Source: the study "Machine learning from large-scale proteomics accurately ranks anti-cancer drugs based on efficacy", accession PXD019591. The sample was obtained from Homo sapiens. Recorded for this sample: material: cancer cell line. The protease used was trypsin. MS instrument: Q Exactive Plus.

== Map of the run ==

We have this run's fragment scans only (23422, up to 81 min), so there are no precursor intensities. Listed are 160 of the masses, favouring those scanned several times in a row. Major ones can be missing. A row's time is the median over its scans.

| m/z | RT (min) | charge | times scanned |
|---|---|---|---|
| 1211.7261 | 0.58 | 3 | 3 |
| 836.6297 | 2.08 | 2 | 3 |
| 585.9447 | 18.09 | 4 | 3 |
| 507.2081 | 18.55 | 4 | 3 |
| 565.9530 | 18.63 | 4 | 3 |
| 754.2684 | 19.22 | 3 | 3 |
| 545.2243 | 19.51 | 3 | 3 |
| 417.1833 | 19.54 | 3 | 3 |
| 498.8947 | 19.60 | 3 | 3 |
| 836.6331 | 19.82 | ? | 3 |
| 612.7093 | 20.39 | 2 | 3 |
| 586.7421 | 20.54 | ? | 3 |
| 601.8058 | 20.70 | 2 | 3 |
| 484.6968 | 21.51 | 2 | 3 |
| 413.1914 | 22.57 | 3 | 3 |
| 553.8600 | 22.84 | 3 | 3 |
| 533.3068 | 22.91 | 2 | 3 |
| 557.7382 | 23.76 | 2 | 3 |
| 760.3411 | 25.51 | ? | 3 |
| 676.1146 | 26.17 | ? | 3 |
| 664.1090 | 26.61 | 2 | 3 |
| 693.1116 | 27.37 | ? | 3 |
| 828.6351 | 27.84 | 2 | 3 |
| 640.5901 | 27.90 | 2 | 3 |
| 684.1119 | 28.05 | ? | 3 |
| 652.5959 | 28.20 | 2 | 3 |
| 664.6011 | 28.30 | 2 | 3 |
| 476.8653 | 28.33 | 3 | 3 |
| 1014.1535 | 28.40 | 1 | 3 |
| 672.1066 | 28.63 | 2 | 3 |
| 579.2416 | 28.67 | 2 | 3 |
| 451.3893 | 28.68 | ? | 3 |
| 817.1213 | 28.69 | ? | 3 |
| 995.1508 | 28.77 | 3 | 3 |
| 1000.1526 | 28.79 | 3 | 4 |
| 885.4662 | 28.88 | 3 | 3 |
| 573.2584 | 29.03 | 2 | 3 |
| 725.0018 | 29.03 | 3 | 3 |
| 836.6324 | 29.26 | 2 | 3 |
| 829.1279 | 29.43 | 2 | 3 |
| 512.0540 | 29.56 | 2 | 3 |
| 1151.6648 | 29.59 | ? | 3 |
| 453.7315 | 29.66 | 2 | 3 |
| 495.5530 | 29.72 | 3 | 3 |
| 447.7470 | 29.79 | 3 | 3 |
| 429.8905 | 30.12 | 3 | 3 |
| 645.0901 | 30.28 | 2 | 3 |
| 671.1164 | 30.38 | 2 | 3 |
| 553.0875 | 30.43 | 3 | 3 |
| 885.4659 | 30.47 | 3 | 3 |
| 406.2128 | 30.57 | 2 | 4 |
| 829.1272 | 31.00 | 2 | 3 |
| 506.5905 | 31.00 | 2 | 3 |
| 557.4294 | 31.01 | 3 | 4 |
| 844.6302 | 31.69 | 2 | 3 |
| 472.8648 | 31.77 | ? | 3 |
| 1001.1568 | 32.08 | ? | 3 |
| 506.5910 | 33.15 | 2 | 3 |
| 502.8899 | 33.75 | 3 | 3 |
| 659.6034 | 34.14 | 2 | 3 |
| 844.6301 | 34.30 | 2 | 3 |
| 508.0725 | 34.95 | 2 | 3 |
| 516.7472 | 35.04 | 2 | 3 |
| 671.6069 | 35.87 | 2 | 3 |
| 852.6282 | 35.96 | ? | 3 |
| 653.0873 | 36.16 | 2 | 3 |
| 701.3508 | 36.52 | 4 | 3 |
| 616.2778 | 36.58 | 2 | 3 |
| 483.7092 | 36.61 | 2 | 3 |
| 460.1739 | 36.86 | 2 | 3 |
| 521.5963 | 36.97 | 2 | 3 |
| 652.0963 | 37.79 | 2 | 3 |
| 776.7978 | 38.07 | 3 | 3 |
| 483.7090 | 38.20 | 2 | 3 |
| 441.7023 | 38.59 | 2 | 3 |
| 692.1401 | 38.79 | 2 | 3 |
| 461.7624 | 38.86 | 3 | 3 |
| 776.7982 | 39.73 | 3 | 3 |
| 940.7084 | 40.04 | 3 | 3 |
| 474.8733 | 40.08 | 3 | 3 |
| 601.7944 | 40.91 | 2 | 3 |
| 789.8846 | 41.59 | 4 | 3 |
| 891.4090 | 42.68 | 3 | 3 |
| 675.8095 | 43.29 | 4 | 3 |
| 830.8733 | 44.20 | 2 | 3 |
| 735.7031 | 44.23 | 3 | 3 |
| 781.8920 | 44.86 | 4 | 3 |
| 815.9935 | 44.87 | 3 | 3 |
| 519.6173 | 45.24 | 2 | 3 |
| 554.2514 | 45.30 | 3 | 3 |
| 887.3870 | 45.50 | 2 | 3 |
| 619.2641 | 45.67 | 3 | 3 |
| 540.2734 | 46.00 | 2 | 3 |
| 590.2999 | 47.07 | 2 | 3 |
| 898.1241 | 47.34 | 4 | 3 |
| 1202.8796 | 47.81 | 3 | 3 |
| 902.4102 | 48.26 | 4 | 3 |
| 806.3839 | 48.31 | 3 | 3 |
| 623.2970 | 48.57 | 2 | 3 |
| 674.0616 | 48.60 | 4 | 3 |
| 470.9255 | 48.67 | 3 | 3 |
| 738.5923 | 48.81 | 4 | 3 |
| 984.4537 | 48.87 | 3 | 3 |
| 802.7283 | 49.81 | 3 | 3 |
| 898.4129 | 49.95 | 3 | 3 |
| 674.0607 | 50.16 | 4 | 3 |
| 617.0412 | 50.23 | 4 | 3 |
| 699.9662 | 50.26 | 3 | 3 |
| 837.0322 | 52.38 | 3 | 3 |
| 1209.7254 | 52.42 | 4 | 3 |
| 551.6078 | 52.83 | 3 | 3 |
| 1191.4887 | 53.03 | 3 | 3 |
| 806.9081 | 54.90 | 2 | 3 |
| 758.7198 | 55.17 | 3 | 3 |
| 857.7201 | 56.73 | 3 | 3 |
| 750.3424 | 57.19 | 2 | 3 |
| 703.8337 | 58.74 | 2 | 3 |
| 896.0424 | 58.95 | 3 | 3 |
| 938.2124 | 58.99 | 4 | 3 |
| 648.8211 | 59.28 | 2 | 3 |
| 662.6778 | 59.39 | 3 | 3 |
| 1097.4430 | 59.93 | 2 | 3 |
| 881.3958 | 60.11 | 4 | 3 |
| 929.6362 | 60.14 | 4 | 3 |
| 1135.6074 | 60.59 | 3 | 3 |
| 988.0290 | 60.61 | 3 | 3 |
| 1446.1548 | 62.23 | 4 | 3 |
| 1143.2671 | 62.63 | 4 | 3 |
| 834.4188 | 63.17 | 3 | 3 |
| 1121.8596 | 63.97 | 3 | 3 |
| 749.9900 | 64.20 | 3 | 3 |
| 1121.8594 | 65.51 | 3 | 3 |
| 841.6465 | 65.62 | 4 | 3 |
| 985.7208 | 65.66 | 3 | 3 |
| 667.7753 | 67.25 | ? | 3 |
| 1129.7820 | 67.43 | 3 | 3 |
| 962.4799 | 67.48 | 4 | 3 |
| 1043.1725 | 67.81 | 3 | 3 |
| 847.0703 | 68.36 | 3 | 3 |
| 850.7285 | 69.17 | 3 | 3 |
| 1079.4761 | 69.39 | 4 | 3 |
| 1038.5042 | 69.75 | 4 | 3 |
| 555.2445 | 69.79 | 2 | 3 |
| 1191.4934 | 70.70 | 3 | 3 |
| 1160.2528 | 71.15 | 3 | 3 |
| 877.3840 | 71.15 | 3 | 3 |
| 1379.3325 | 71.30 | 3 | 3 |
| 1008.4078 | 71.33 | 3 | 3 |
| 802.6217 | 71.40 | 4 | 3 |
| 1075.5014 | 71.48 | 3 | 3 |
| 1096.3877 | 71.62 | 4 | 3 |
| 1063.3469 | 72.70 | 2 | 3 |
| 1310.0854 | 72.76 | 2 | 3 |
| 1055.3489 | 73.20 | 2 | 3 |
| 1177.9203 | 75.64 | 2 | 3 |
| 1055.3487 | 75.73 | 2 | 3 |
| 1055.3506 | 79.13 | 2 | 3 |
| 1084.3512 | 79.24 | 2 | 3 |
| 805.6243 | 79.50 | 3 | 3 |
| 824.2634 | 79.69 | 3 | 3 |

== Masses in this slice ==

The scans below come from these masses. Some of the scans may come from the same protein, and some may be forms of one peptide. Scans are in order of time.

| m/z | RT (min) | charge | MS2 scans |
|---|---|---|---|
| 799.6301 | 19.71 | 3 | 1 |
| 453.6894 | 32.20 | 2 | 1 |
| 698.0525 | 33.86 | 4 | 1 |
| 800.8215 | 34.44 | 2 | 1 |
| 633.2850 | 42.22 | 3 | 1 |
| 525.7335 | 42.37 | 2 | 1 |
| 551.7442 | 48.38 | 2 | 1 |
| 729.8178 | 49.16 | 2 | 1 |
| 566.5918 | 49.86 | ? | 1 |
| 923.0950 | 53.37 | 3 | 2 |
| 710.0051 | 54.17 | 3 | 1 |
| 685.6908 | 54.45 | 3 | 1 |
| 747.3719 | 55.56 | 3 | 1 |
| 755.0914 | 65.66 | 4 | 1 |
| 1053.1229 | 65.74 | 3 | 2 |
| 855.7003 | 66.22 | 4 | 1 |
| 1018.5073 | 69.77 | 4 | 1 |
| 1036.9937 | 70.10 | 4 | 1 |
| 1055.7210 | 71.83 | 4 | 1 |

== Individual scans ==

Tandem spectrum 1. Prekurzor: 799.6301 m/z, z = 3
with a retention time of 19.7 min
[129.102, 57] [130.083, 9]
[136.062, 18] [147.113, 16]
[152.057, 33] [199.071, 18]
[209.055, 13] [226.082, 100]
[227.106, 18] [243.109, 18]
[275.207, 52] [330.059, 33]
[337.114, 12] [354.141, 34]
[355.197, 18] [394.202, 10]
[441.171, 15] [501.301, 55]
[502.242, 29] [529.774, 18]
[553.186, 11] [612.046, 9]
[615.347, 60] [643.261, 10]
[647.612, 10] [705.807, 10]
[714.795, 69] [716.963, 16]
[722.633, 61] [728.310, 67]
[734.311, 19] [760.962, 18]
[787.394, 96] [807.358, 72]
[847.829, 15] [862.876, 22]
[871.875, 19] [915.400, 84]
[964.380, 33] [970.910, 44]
Fragment assignments: 129.102 [y1-H2O] | 147.113 [y1] | 226.082 [b2-H2O] | 275.207 [y2] | 354.141 [b3-H2O] | 355.197 [internal PEK] | 394.202 [y7 2+] | 441.171 [b4-H3PO4] | 501.301 [y4] | 502.242 [y9 2+] | 615.347 [y5] | 643.261 [y11 2+] | 787.394 [y7] | 964.380 [y18-H3PO4 2+]
Possible sequences:
1. ENQS(ph)EGKGSDS(ph)DSEGDNPEKK: possible
2. ENQS(ph)EGKGS(ph)DSDSEGDNPEKK: unlikely
3. ENQSEGKGS(ph)DS(ph)DSEGDNPEKK: unlikely
4. ENQS(ph)EGKGSDSDS(ph)EGDNPEKK: unlikely
Positional isomers that this scan does not fully resolve.

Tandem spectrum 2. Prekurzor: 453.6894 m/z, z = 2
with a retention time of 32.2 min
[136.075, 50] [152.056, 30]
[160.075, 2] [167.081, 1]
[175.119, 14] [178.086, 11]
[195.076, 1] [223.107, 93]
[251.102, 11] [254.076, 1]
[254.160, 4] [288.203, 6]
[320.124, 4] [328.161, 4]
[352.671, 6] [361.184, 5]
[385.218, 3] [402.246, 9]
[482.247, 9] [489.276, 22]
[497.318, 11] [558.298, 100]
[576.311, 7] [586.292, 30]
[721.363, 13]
Fragment assignments: 136.075 [immonium Y] | 175.119 [y1] | 223.107 [a2] | 251.102 [b2] | 288.203 [y2] | 320.124 [b3-H3PO4] | 361.184 [y6-H3PO4 2+] | 385.218 [y3-NH3] | 402.246 [y3] | 489.276 [y4] | 558.298 [y5-H3PO4] | 721.363 [y6-H3PO4]
Possible sequences:
1. SYS(ph)SNLR: confident

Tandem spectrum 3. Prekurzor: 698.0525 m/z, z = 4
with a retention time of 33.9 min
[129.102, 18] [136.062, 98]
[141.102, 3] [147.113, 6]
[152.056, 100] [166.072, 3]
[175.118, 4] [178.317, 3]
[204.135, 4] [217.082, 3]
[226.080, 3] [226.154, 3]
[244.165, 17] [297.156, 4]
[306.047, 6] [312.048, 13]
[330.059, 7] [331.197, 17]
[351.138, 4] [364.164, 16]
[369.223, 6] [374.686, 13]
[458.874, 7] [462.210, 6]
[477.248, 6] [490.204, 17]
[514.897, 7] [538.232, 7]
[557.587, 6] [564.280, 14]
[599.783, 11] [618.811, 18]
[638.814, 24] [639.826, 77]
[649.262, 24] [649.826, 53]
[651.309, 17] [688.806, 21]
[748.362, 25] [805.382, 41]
Fragment assignments: 129.102 [y1-H2O] | 147.113 [y1] | 204.135 [y2] | 351.138 [b4-H3PO4] | 364.164 [y3] | 374.686 [y7 2+] | 477.248 [y4] | 564.280 [y5] | 651.309 [y6] | 748.362 [y7] | 805.382 [y8]
Possible sequences:
1. GSHS(ph)PQRPQLHS(ph)PAQSEGPSSLC(cam)GK: possible
2. GS(ph)HSPQRPQLHS(ph)PAQSEGPSSLC(cam)GK: unlikely
3. GSHS(ph)PQRPQLHSPAQS(ph)EGPSSLC(cam)GK: unlikely
Positional isomers that this scan does not fully resolve.

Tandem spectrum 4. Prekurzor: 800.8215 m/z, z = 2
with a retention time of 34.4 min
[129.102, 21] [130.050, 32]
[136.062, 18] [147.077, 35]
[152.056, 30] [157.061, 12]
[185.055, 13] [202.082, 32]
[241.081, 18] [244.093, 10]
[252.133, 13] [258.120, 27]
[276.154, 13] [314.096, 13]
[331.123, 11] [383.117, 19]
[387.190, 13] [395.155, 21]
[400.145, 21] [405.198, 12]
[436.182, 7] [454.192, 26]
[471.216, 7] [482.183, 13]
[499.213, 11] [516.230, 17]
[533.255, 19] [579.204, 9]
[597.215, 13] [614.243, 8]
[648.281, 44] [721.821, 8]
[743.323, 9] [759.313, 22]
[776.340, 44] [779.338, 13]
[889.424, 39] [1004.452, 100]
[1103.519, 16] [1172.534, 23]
Fragment assignments: 129.102 [y1-H2O] | 185.055 [b2-NH3] | 202.082 [b2] | 244.093 [internal NE] | 276.154 [y2] | 314.096 [b3-NH3] | 331.123 [b3] | 387.190 [y3-H2O] | 400.145 [b4-H3PO4] | 405.198 [y3] | 499.213 [b5-H3PO4] | 516.230 [y4-NH3] | 533.255 [y4] | 614.243 [b6-H3PO4] | 648.281 [y5] | 759.313 [y6-NH3] | 776.340 [y6] | 889.424 [y7] | 1004.452 [y8] | 1103.519 [y9] | 1172.534 [y10-H3PO4]
Possible sequences:
1. SNES(ph)VDIQDQEEK: confident

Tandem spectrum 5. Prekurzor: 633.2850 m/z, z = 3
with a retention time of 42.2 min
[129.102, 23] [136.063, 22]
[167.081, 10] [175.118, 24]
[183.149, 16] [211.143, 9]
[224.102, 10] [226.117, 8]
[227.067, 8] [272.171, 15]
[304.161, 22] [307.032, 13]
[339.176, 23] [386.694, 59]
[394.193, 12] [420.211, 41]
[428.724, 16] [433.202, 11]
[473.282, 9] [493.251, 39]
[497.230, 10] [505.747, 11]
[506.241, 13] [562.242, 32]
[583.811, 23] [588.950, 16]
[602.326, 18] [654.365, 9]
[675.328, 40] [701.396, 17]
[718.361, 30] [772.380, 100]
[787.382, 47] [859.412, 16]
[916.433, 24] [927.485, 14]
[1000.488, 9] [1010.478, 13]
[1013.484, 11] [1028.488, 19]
Fragment assignments: 175.118 [y1] | 183.149 [internal PL-CO] | 211.143 [internal PL] | 226.117 [internal PQ] | 304.161 [y2] | 339.176 [b3] | 386.694 [y6 2+] | 394.193 [b8-H3PO4 2+] | 433.202 [y3] | 493.251 [b5] | 562.242 [y4] | 675.328 [y5] | 718.361 [b7] | 772.380 [y6] | 787.382 [b8-H3PO4] | 859.412 [y7] | 916.433 [y8] | 1013.484 [y9] | 1028.488 [b11-H3PO4]
Possible sequences:
1. (pyro)-QARPGPQS(ph)PGSPLEEER: confident

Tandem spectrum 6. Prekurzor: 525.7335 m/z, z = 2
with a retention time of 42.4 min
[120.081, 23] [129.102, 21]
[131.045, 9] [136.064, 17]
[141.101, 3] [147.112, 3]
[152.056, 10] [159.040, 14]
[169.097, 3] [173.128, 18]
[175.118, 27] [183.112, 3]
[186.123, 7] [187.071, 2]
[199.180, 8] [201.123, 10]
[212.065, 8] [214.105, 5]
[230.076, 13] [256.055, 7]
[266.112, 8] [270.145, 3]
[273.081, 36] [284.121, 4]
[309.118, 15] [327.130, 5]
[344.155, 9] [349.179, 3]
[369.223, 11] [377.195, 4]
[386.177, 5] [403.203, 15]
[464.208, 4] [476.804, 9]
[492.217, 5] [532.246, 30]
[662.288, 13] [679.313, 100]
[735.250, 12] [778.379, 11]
Fragment assignments: 120.081 [immonium F] | 131.045 [a1] | 159.040 [b1] | 175.118 [y1] | 256.055 [b2-NH3] | 273.081 [b2] | 344.155 [a3] | 386.177 [y3-NH3] | 403.203 [y3] | 532.246 [y4] | 662.288 [y5-NH3] | 679.313 [y5] | 778.379 [y6]
Possible sequences:
1. (carb)-DNVFENNR: probable

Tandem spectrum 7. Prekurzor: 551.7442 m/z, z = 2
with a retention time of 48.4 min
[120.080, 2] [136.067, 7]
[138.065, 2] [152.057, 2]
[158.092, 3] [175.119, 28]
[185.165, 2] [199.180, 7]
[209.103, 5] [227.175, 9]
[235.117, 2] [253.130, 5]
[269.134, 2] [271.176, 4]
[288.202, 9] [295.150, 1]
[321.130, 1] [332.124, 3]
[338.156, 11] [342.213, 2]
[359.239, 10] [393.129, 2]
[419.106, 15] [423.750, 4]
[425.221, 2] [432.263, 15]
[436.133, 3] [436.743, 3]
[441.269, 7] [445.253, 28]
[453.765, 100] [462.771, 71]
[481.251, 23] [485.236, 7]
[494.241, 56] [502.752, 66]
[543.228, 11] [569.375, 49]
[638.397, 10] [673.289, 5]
Fragment assignments: none made
Possible sequences: not identified

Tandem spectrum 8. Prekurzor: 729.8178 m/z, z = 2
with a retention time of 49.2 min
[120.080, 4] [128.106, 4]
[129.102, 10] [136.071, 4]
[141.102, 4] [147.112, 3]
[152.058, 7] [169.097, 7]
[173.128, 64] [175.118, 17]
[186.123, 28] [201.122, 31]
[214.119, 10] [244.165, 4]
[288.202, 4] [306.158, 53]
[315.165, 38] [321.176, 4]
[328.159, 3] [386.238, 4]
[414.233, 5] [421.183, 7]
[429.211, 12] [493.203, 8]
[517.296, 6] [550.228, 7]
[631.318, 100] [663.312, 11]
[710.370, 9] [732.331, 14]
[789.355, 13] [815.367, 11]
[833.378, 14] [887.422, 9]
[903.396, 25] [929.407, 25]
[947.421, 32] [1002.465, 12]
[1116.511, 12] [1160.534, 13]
Fragment assignments: 173.128 [a2] | 175.118 [y1] | 186.123 [internal NV-CO] | 201.122 [b2] | 214.119 [internal NV] | 306.158 [y2] | 315.165 [b3] | 328.159 [internal NVN] | 386.238 [a4] | 414.233 [b4] | 421.183 [y3] | 429.211 [internal NVNT] | 550.228 [y4] | 663.312 [y5] | 732.331 [y6-H3PO4] | 833.378 [y7-H3PO4] | 947.421 [y8-H3PO4] | 1160.534 [y10-H3PO4]
Possible sequences:
1. SINVNTS(ph)LEDMR: probable

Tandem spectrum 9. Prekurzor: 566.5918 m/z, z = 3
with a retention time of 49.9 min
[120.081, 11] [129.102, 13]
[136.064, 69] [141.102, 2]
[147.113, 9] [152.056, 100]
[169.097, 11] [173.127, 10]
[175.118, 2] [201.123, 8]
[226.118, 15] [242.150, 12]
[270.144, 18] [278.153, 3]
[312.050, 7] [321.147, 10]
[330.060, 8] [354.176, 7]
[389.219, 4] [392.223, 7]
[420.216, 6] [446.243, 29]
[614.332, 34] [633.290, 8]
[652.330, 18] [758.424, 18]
Fragment assignments: 120.081 [immonium F] | 129.102 [y1-H2O] | 147.113 [y1] | 173.127 [a2] | 201.123 [b2] | 270.144 [b3-H3PO4] | 278.153 [y2] | 354.176 [internal PQQ] | 446.243 [y4] | 614.332 [y6] | 633.290 [b6-H3PO4]
Possible sequences:
1. SLS(ph)FSEPQQPAPAMK: possible
2. SLSFS(ph)EPQQPAPAMK: possible
3. S(ph)LSFSEPQQPAPAMK: unlikely
Positional isomers that this scan does not fully resolve.

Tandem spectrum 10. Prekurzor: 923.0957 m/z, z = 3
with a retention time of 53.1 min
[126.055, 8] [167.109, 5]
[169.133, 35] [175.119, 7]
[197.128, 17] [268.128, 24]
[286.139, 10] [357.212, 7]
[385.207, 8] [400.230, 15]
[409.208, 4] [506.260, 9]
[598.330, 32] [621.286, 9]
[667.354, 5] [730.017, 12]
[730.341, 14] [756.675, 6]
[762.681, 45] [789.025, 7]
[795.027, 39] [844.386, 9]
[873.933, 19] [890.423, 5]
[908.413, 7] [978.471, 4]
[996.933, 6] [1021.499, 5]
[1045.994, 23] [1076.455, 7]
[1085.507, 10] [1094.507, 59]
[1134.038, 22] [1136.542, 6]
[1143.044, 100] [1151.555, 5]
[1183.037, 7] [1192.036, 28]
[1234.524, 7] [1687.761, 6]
Fragment assignments: 169.133 [internal PV-CO] | 175.119 [y1] | 197.128 [internal PV] | 268.128 [b3-H2O] | 286.139 [b3] | 357.212 [a4] | 385.207 [b4] | 400.230 [y3] | 409.208 [internal PPVD] | 506.260 [internal PPPVD] | 598.330 [y5] | 621.286 [internal PPPVDD] | 667.354 [y6-H3PO4] | 978.471 [y9-H3PO4] | 996.933 [y17 2+] | 1045.994 [y19-H3PO4 2+] | 1076.455 [y9] | 1136.542 [y11-H3PO4] | 1143.044 [y21-H3PO4 2+] | 1183.037 [y21-H2O 2+] | 1192.036 [y21 2+] | 1234.524 [y11]
Possible sequences:
1. STPVPPPVDDTWLQSASSHS(ph)PTPQR: probable

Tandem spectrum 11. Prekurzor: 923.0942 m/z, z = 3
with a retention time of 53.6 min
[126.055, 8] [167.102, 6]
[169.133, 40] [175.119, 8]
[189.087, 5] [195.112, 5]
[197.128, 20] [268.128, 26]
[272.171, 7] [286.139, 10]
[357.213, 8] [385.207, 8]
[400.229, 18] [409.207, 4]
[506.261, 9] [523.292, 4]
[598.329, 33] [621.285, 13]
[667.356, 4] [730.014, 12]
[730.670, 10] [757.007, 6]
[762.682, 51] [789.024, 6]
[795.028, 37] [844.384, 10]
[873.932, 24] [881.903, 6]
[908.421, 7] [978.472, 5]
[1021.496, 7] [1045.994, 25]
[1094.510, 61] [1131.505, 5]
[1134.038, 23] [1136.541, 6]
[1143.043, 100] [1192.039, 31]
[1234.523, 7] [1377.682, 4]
Same precursor as scan 10. Shared peaks include that scan's b3, b4, y1, y3, y5, y11 and y21 2+.
Fragment assignments: 169.133 [internal PV-CO] | 175.119 [y1] | 189.087 [b2] | 195.112 [internal PP] | 197.128 [internal PV] | 268.128 [b3-H2O] | 286.139 [b3] | 357.213 [a4] | 385.207 [b4] | 400.229 [y3] | 409.207 [internal PPVD] | 506.261 [internal PPPVD] | 598.329 [y5] | 621.285 [internal PPPVDD] | 667.356 [y6-H3PO4] | 881.903 [y15 2+] | 978.472 [y9-H3PO4] | 1045.994 [y19-H3PO4 2+] | 1136.541 [y11-H3PO4] | 1143.043 [y21-H3PO4 2+] | 1192.039 [y21 2+] | 1234.523 [y11] | 1377.682 [y13-H3PO4]
Possible sequences:
1. STPVPPPVDDTWLQSASSHS(ph)PTPQR: probable
2. STPVPPPVDDTWLQSASS(ph)HSPTPQR: unlikely
Positional isomers that this scan does not fully resolve.

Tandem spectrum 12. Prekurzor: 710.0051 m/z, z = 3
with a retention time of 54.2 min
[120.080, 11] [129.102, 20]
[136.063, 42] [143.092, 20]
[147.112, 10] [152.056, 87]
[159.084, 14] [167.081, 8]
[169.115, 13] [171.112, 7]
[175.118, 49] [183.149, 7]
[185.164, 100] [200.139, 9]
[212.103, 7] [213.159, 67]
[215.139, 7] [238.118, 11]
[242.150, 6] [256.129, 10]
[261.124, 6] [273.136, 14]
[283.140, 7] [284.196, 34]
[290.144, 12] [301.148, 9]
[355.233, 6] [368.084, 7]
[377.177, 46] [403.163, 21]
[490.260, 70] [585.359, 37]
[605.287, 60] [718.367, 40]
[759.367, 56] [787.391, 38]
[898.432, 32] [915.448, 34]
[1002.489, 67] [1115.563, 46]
Fragment assignments: 171.112 [internal VA] | 175.118 [y1] | 185.164 [a2] | 213.159 [b2] | 238.118 [internal ASP-H2O] | 242.150 [internal VAA] | 256.129 [internal ASP] | 261.124 [internal M(ox)L] | 284.196 [b3] | 290.144 [y2] | 301.148 [internal AAAS] | 355.233 [b4] | 377.177 [y3] | 403.163 [internal PSAM(ox)] | 490.260 [y4] | 605.287 [y5] | 718.367 [y6] | 759.367 [y14-H3PO4 2+] | 787.391 [y7-H3PO4] | 915.448 [b10] | 1002.489 [y9-H3PO4] | 1115.563 [b12]
Possible sequences:
1. LVAAASPSAM(ox)LSQS(ph)LDLSDR: possible
2. LVAAASPSAM(ox)LS(ph)QSLDLSDR: unlikely
Positional isomers that this scan does not fully resolve.

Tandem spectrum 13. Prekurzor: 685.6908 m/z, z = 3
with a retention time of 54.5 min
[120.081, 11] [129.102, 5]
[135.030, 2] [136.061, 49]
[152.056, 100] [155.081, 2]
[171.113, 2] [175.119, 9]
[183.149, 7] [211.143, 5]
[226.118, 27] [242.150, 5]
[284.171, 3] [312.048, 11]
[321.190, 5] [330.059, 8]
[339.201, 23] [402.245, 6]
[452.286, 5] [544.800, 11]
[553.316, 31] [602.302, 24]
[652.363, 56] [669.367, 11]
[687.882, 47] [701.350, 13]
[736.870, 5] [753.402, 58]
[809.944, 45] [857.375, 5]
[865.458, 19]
Fragment assignments: 155.081 [internal PG] | 171.113 [internal GL] | 175.119 [y1] | 183.149 [a2] | 211.143 [b2] | 226.118 [internal PQ] | 242.150 [internal QL] | 321.190 [b3-H2O] | 339.201 [b3] | 402.245 [y3] | 452.286 [b4] | 553.316 [y10-H3PO4 2+] | 602.302 [y10 2+] | 652.363 [y12-H3PO4 2+] | 687.882 [y13-H3PO4 2+] | 701.350 [y12 2+] | 736.870 [y13 2+] | 753.402 [y14-H3PO4 2+] | 809.944 [y15-H3PO4 2+]
Possible sequences:
1. LPQLMAPTPPGLRNS(ph)LNR: probable

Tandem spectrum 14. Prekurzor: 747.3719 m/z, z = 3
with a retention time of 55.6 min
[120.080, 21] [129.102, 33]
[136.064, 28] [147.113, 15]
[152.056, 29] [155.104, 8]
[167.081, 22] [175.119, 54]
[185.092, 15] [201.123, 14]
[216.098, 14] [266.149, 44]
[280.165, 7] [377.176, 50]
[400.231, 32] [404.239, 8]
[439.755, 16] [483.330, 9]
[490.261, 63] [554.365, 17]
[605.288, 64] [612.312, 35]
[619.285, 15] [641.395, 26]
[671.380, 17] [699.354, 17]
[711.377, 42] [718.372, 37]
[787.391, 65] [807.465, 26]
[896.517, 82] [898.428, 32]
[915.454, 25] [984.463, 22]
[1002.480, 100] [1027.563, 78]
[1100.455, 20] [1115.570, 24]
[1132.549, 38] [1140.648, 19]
Fragment assignments: 167.081 [internal SP-H2O] | 175.119 [y1] | 185.092 [internal SP] | 201.123 [internal LS] | 216.098 [internal SQ] | 377.176 [y3] | 404.239 [b9-H2O 2+] | 439.755 [b10-H2O 2+] | 483.330 [b5] | 490.261 [y4] | 554.365 [b6] | 605.288 [y5] | 641.395 [b7] | 718.372 [y6] | 787.391 [y7-H3PO4] | 807.465 [b9-H2O] | 896.517 [b10] | 915.454 [y8-H3PO4] | 1002.480 [y9-H3PO4] | 1027.563 [b11] | 1100.455 [y9] | 1115.570 [y10-H3PO4] | 1140.648 [b12]
Possible sequences:
1. KLVAAASPSAMLSQS(ph)LDLSDR: confident

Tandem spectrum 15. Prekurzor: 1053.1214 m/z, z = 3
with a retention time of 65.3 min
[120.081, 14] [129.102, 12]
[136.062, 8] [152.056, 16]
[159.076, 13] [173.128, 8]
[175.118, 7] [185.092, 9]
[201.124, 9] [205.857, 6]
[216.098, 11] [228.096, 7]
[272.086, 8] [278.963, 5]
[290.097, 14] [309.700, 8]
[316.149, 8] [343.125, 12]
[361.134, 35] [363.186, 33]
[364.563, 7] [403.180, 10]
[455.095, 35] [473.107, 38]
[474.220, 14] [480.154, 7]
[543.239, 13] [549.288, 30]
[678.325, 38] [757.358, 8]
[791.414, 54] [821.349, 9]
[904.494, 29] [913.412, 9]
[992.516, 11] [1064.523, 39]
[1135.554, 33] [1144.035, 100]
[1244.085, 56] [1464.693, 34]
Fragment assignments: 129.102 [y1-H2O] | 159.076 [b2] | 173.128 [internal LS-CO] | 201.124 [internal LS] | 216.098 [internal SQ] | 228.096 [b3-H2O] | 272.086 [internal SSD-H2O] | 290.097 [internal SSD] | 316.149 [internal SDL] | 343.125 [b4-H2O] | 361.134 [b4] | 363.186 [y3] | 403.180 [internal SSDL] | 474.220 [b5] | 543.239 [b6-H2O] | 549.288 [y5] | 678.325 [y6] | 791.414 [y7] | 904.494 [y8] | 1064.523 [y9] | 1135.554 [y10] | 1464.693 [y13]
Possible sequences:
1. ASSDLSIAS(ph)S(ph)EEDKLSQNAC(cam)ILESVSEK: possible
2. ASSDLS(ph)IAS(ph)SEEDKLSQNAC(cam)ILESVSEK: unlikely
3. ASSDLS(ph)IASS(ph)EEDKLSQNAC(cam)ILESVSEK: unlikely
Positional isomers that this scan does not fully resolve.

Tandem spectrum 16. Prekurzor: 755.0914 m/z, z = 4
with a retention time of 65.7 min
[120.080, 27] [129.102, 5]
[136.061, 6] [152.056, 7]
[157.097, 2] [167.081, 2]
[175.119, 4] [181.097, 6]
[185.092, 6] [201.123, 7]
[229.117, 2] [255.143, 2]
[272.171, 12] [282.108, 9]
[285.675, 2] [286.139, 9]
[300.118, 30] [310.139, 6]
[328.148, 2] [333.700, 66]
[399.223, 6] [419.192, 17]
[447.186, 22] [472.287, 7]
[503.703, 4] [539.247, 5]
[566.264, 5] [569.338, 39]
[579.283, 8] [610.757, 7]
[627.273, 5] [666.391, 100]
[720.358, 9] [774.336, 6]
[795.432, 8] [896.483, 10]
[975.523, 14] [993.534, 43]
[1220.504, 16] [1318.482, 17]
Fragment assignments: 120.080 [immonium F] | 157.097 [internal PS-CO] | 167.081 [internal PS-H2O] | 175.119 [y1] | 185.092 [internal PS] | 201.123 [internal SL] | 229.117 [internal DI] | 255.143 [y2-NH3] | 272.171 [y2] | 282.108 [internal PSD-H2O] | 300.118 [internal PSD] | 310.139 [internal PTE-H2O] | 328.148 [internal PTE] | 333.700 [y6 2+] | 447.186 [internal FPSD] | 472.287 [y4] | 503.703 [b9-H3PO4 2+] | 569.338 [y5] | 610.757 [b11-H3PO4 2+] | 666.391 [y6] | 720.358 [y13 2+] | 795.432 [y7] | 896.483 [y8] | 975.523 [y9-H2O] | 993.534 [y9] | 1220.504 [b11-H3PO4] | 1318.482 [b11]
Possible sequences:
1. KTSFDQDS(ph)DVDIFPSDFPTEPPSLPR: likely
2. KTS(ph)FDQDSDVDIFPSDFPTEPPSLPR: unlikely
3. KT(ph)SFDQDSDVDIFPSDFPTEPPSLPR: unlikely
Positional isomers that this scan does not fully resolve.

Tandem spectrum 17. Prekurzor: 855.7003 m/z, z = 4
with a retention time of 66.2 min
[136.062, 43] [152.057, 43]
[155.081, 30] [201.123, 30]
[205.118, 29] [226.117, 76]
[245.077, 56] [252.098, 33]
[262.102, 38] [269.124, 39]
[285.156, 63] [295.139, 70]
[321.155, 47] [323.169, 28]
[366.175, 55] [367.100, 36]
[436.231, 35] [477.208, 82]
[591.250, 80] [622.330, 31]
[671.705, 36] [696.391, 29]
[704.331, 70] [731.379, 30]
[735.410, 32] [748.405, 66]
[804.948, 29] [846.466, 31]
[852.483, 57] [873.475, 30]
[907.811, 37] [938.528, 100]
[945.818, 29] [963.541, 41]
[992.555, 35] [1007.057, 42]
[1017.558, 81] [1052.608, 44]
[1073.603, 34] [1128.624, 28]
Fragment assignments: 205.118 [y2] | 269.124 [b3-H3PO4] | 366.175 [b4-H3PO4] | 367.100 [b3] | 735.410 [y7-H2O] | 852.483 [y8] | 963.541 [y18 2+] | 1052.608 [y10]
Possible sequences:
1. QAS(ph)PQNLGTPGLLHPQTSPLLHSLVGQHILSV: possible

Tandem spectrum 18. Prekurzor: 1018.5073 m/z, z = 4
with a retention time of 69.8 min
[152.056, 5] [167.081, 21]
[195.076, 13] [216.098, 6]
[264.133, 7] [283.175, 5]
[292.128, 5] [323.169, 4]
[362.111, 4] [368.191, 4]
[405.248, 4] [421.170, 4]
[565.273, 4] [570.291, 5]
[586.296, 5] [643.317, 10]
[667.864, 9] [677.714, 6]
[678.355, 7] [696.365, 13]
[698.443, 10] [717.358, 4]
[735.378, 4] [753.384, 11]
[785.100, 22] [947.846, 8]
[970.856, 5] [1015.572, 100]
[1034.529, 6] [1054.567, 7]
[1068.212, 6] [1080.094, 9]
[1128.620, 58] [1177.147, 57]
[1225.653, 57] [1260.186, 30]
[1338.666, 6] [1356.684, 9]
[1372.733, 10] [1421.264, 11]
Fragment assignments: 216.098 [b3] | 323.169 [internal PPGA] | 362.111 [internal PPS(ph)] | 368.191 [b5-H2O] | 696.365 [b9-H2O] | 698.443 [y6] | 753.384 [b10-H2O] | 785.100 [y21 3+] | 1015.572 [y18 2+] | 1034.529 [b13-H3PO4] | 1080.094 [y19 2+] | 1128.620 [y20 2+] | 1177.147 [y21 2+] | 1260.186 [y23-H3PO4 2+] | 1338.666 [y39 3+] | 1356.684 [b17-H3PO4] | 1372.733 [y26-H3PO4 2+] | 1421.264 [y27-H3PO4 2+]
Possible sequences:
1. GGTLGGGTLGPPS(ph)PPGAPS(ph)PPEPGGEIELVFRPHPLLVEK: possible
2. GGTLGGGT(ph)LGPPSPPGAPS(ph)PPEPGGEIELVFRPHPLLVEK: unlikely
3. GGT(ph)LGGGTLGPPSPPGAPS(ph)PPEPGGEIELVFRPHPLLVEK: unlikely
Positional isomers that this scan does not fully resolve.

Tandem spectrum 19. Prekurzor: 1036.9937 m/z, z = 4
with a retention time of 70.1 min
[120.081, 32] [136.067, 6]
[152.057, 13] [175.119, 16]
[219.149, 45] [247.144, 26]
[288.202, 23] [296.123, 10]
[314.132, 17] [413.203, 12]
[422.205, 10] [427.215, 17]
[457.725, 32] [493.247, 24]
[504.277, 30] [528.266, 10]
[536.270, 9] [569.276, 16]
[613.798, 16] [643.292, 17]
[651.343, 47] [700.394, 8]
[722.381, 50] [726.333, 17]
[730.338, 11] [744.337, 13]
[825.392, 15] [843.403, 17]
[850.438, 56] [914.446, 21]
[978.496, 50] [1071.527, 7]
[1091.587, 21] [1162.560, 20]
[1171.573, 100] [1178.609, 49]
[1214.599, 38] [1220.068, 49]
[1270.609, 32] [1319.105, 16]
Fragment assignments: 120.081 [immonium F] | 175.119 [y1] | 219.149 [a2] | 247.144 [b2] | 288.202 [y2] | 296.123 [internal PSE-H2O] | 314.132 [internal PSE] | 427.215 [internal PSEI] | 504.277 [y4] | 528.266 [internal PSEIT] | 643.292 [y17 3+] | 651.343 [y5] | 722.381 [y6] | 843.403 [y15-H2O 2+] | 850.438 [y7] | 978.496 [y8] | 1071.527 [b10-H2O] | 1091.587 [y9] | 1171.573 [y22-H3PO4 2+] | 1178.609 [y10] | 1319.105 [y24-H2O 2+]
Possible sequences:
1. VFPSEITDTVAASTAQSPGMNLSHSAS(ph)SLSLQQAFSELR: unlikely
2. VFPSEITDTVAASTAQSPGMNLSHS(ph)ASSLSLQQAFSELR: unlikely
3. VFPSEITDTVAASTAQSPGMNLS(ph)HSASSLSLQQAFSELR: unlikely
4. VFPSEITDTVAASTAQSPGMNLSHSASS(ph)LSLQQAFSELR: unlikely
Positional isomers that this scan does not fully resolve.

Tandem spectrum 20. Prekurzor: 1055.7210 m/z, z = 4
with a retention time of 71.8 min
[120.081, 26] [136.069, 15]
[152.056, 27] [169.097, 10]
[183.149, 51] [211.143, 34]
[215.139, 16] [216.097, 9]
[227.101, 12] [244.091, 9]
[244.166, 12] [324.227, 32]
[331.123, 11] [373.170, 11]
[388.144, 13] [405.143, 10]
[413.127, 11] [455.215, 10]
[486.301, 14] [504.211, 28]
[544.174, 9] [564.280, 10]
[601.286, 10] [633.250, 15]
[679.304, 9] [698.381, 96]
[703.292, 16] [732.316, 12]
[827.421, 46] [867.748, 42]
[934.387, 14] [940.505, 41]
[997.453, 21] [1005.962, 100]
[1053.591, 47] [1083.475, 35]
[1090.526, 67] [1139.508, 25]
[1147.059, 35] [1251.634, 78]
Fragment assignments: 244.166 [y2] | 324.227 [internal PII] | 373.170 [internal DTGV] | 405.143 [b4] | 455.215 [internal LEPD] | 486.301 [y4] | 504.211 [b5] | 633.250 [b6] | 698.381 [y6] | 732.316 [b7] | 827.421 [y7] | 934.387 [b9] | 940.505 [y8] | 1053.591 [y9]
Possible sequences:
1. MDTGVEVSDIGS(ph)QDAPIILS(ph)DSEEEEM(ox)IILEPDKNPK: unlikely
2. MDTGVEVSDIGS(ph)QDAPIILSDS(ph)EEEEM(ox)IILEPDKNPK: unlikely
3. MDTGVEVSDIGSQDAPIILS(ph)DS(ph)EEEEM(ox)IILEPDKNPK: unlikely
Positional isomers that this scan does not fully resolve.

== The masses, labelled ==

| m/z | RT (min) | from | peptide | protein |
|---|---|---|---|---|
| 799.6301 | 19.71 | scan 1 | ENQS(ph)EGKGSDS(ph)DSEGDNPEKK (site uncertain) | VPS4A |
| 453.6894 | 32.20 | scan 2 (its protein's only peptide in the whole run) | SYS(ph)SNLR | PARP8 (rests on one peptide) |
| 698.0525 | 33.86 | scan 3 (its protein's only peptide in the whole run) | GSHS(ph)PQRPQLHS(ph)PAQSEGPSSLC(cam)GK (site uncertain) | ZBTB48 (rests on one peptide) |
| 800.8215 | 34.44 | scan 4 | SNES(ph)VDIQDQEEK | RIF1 |
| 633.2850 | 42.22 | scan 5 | (pyro)-QARPGPQS(ph)PGSPLEEER | NCF1B (or a close relative) |
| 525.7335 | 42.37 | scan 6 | (carb)-DNVFENNR | MICALL1 |
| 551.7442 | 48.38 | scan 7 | unknown | - |
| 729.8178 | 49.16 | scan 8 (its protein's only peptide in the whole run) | SINVNTS(ph)LEDMR | SLC26A6 (rests on one peptide) |
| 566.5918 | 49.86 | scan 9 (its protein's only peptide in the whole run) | SLS(ph)FSEPQQPAPAMK (site uncertain) | ZNF395 (rests on one peptide) |
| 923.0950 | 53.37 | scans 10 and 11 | STPVPPPVDDTWLQSASSHS(ph)PTPQR (site uncertain) | DNM2 |
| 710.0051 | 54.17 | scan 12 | LVAAASPSAM(ox)LSQS(ph)LDLSDR (site uncertain) | MYO9B |
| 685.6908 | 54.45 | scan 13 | LPQLMAPTPPGLRNS(ph)LNR | DOCK6 |
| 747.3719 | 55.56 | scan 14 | KLVAAASPSAMLSQS(ph)LDLSDR | MYO9B |
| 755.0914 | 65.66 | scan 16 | KTSFDQDS(ph)DVDIFPSDFPTEPPSLPR (site uncertain) | TOP2B |
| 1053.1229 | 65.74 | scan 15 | ASSDLSIAS(ph)S(ph)EEDKLSQNAC(cam)ILESVSEK (only a guess) | SLK, if the peptide is right |
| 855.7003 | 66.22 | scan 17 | QAS(ph)PQNLGTPGLLHPQTSPLLHSLVGQHILSV (uncertain) | CAD, if the peptide is right |
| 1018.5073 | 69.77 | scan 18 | GGTLGGGTLGPPS(ph)PPGAPS(ph)PPEPGGEIELVFRPHPLLVEK (site uncertain) | RING1 |
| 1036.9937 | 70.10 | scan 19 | VFPSEITDTVAASTAQSPGMNLSHSAS(ph)SLSLQQAFSELR (only a guess) | WNK1, if the peptide is right |
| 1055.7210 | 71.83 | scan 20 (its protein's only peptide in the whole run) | MDTGVEVSDIGS(ph)QDAPIILS(ph)DSEEEEM(ox)IILEPDKNPK (site uncertain) | EXOSC9 (rests on one peptide) |

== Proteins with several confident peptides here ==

- Scans 12 and 14: 2 peptides of Unconventional myosin-IXb (MYO9B, Q13459). These scans cover residues 1317-1337 of its 2157 residues.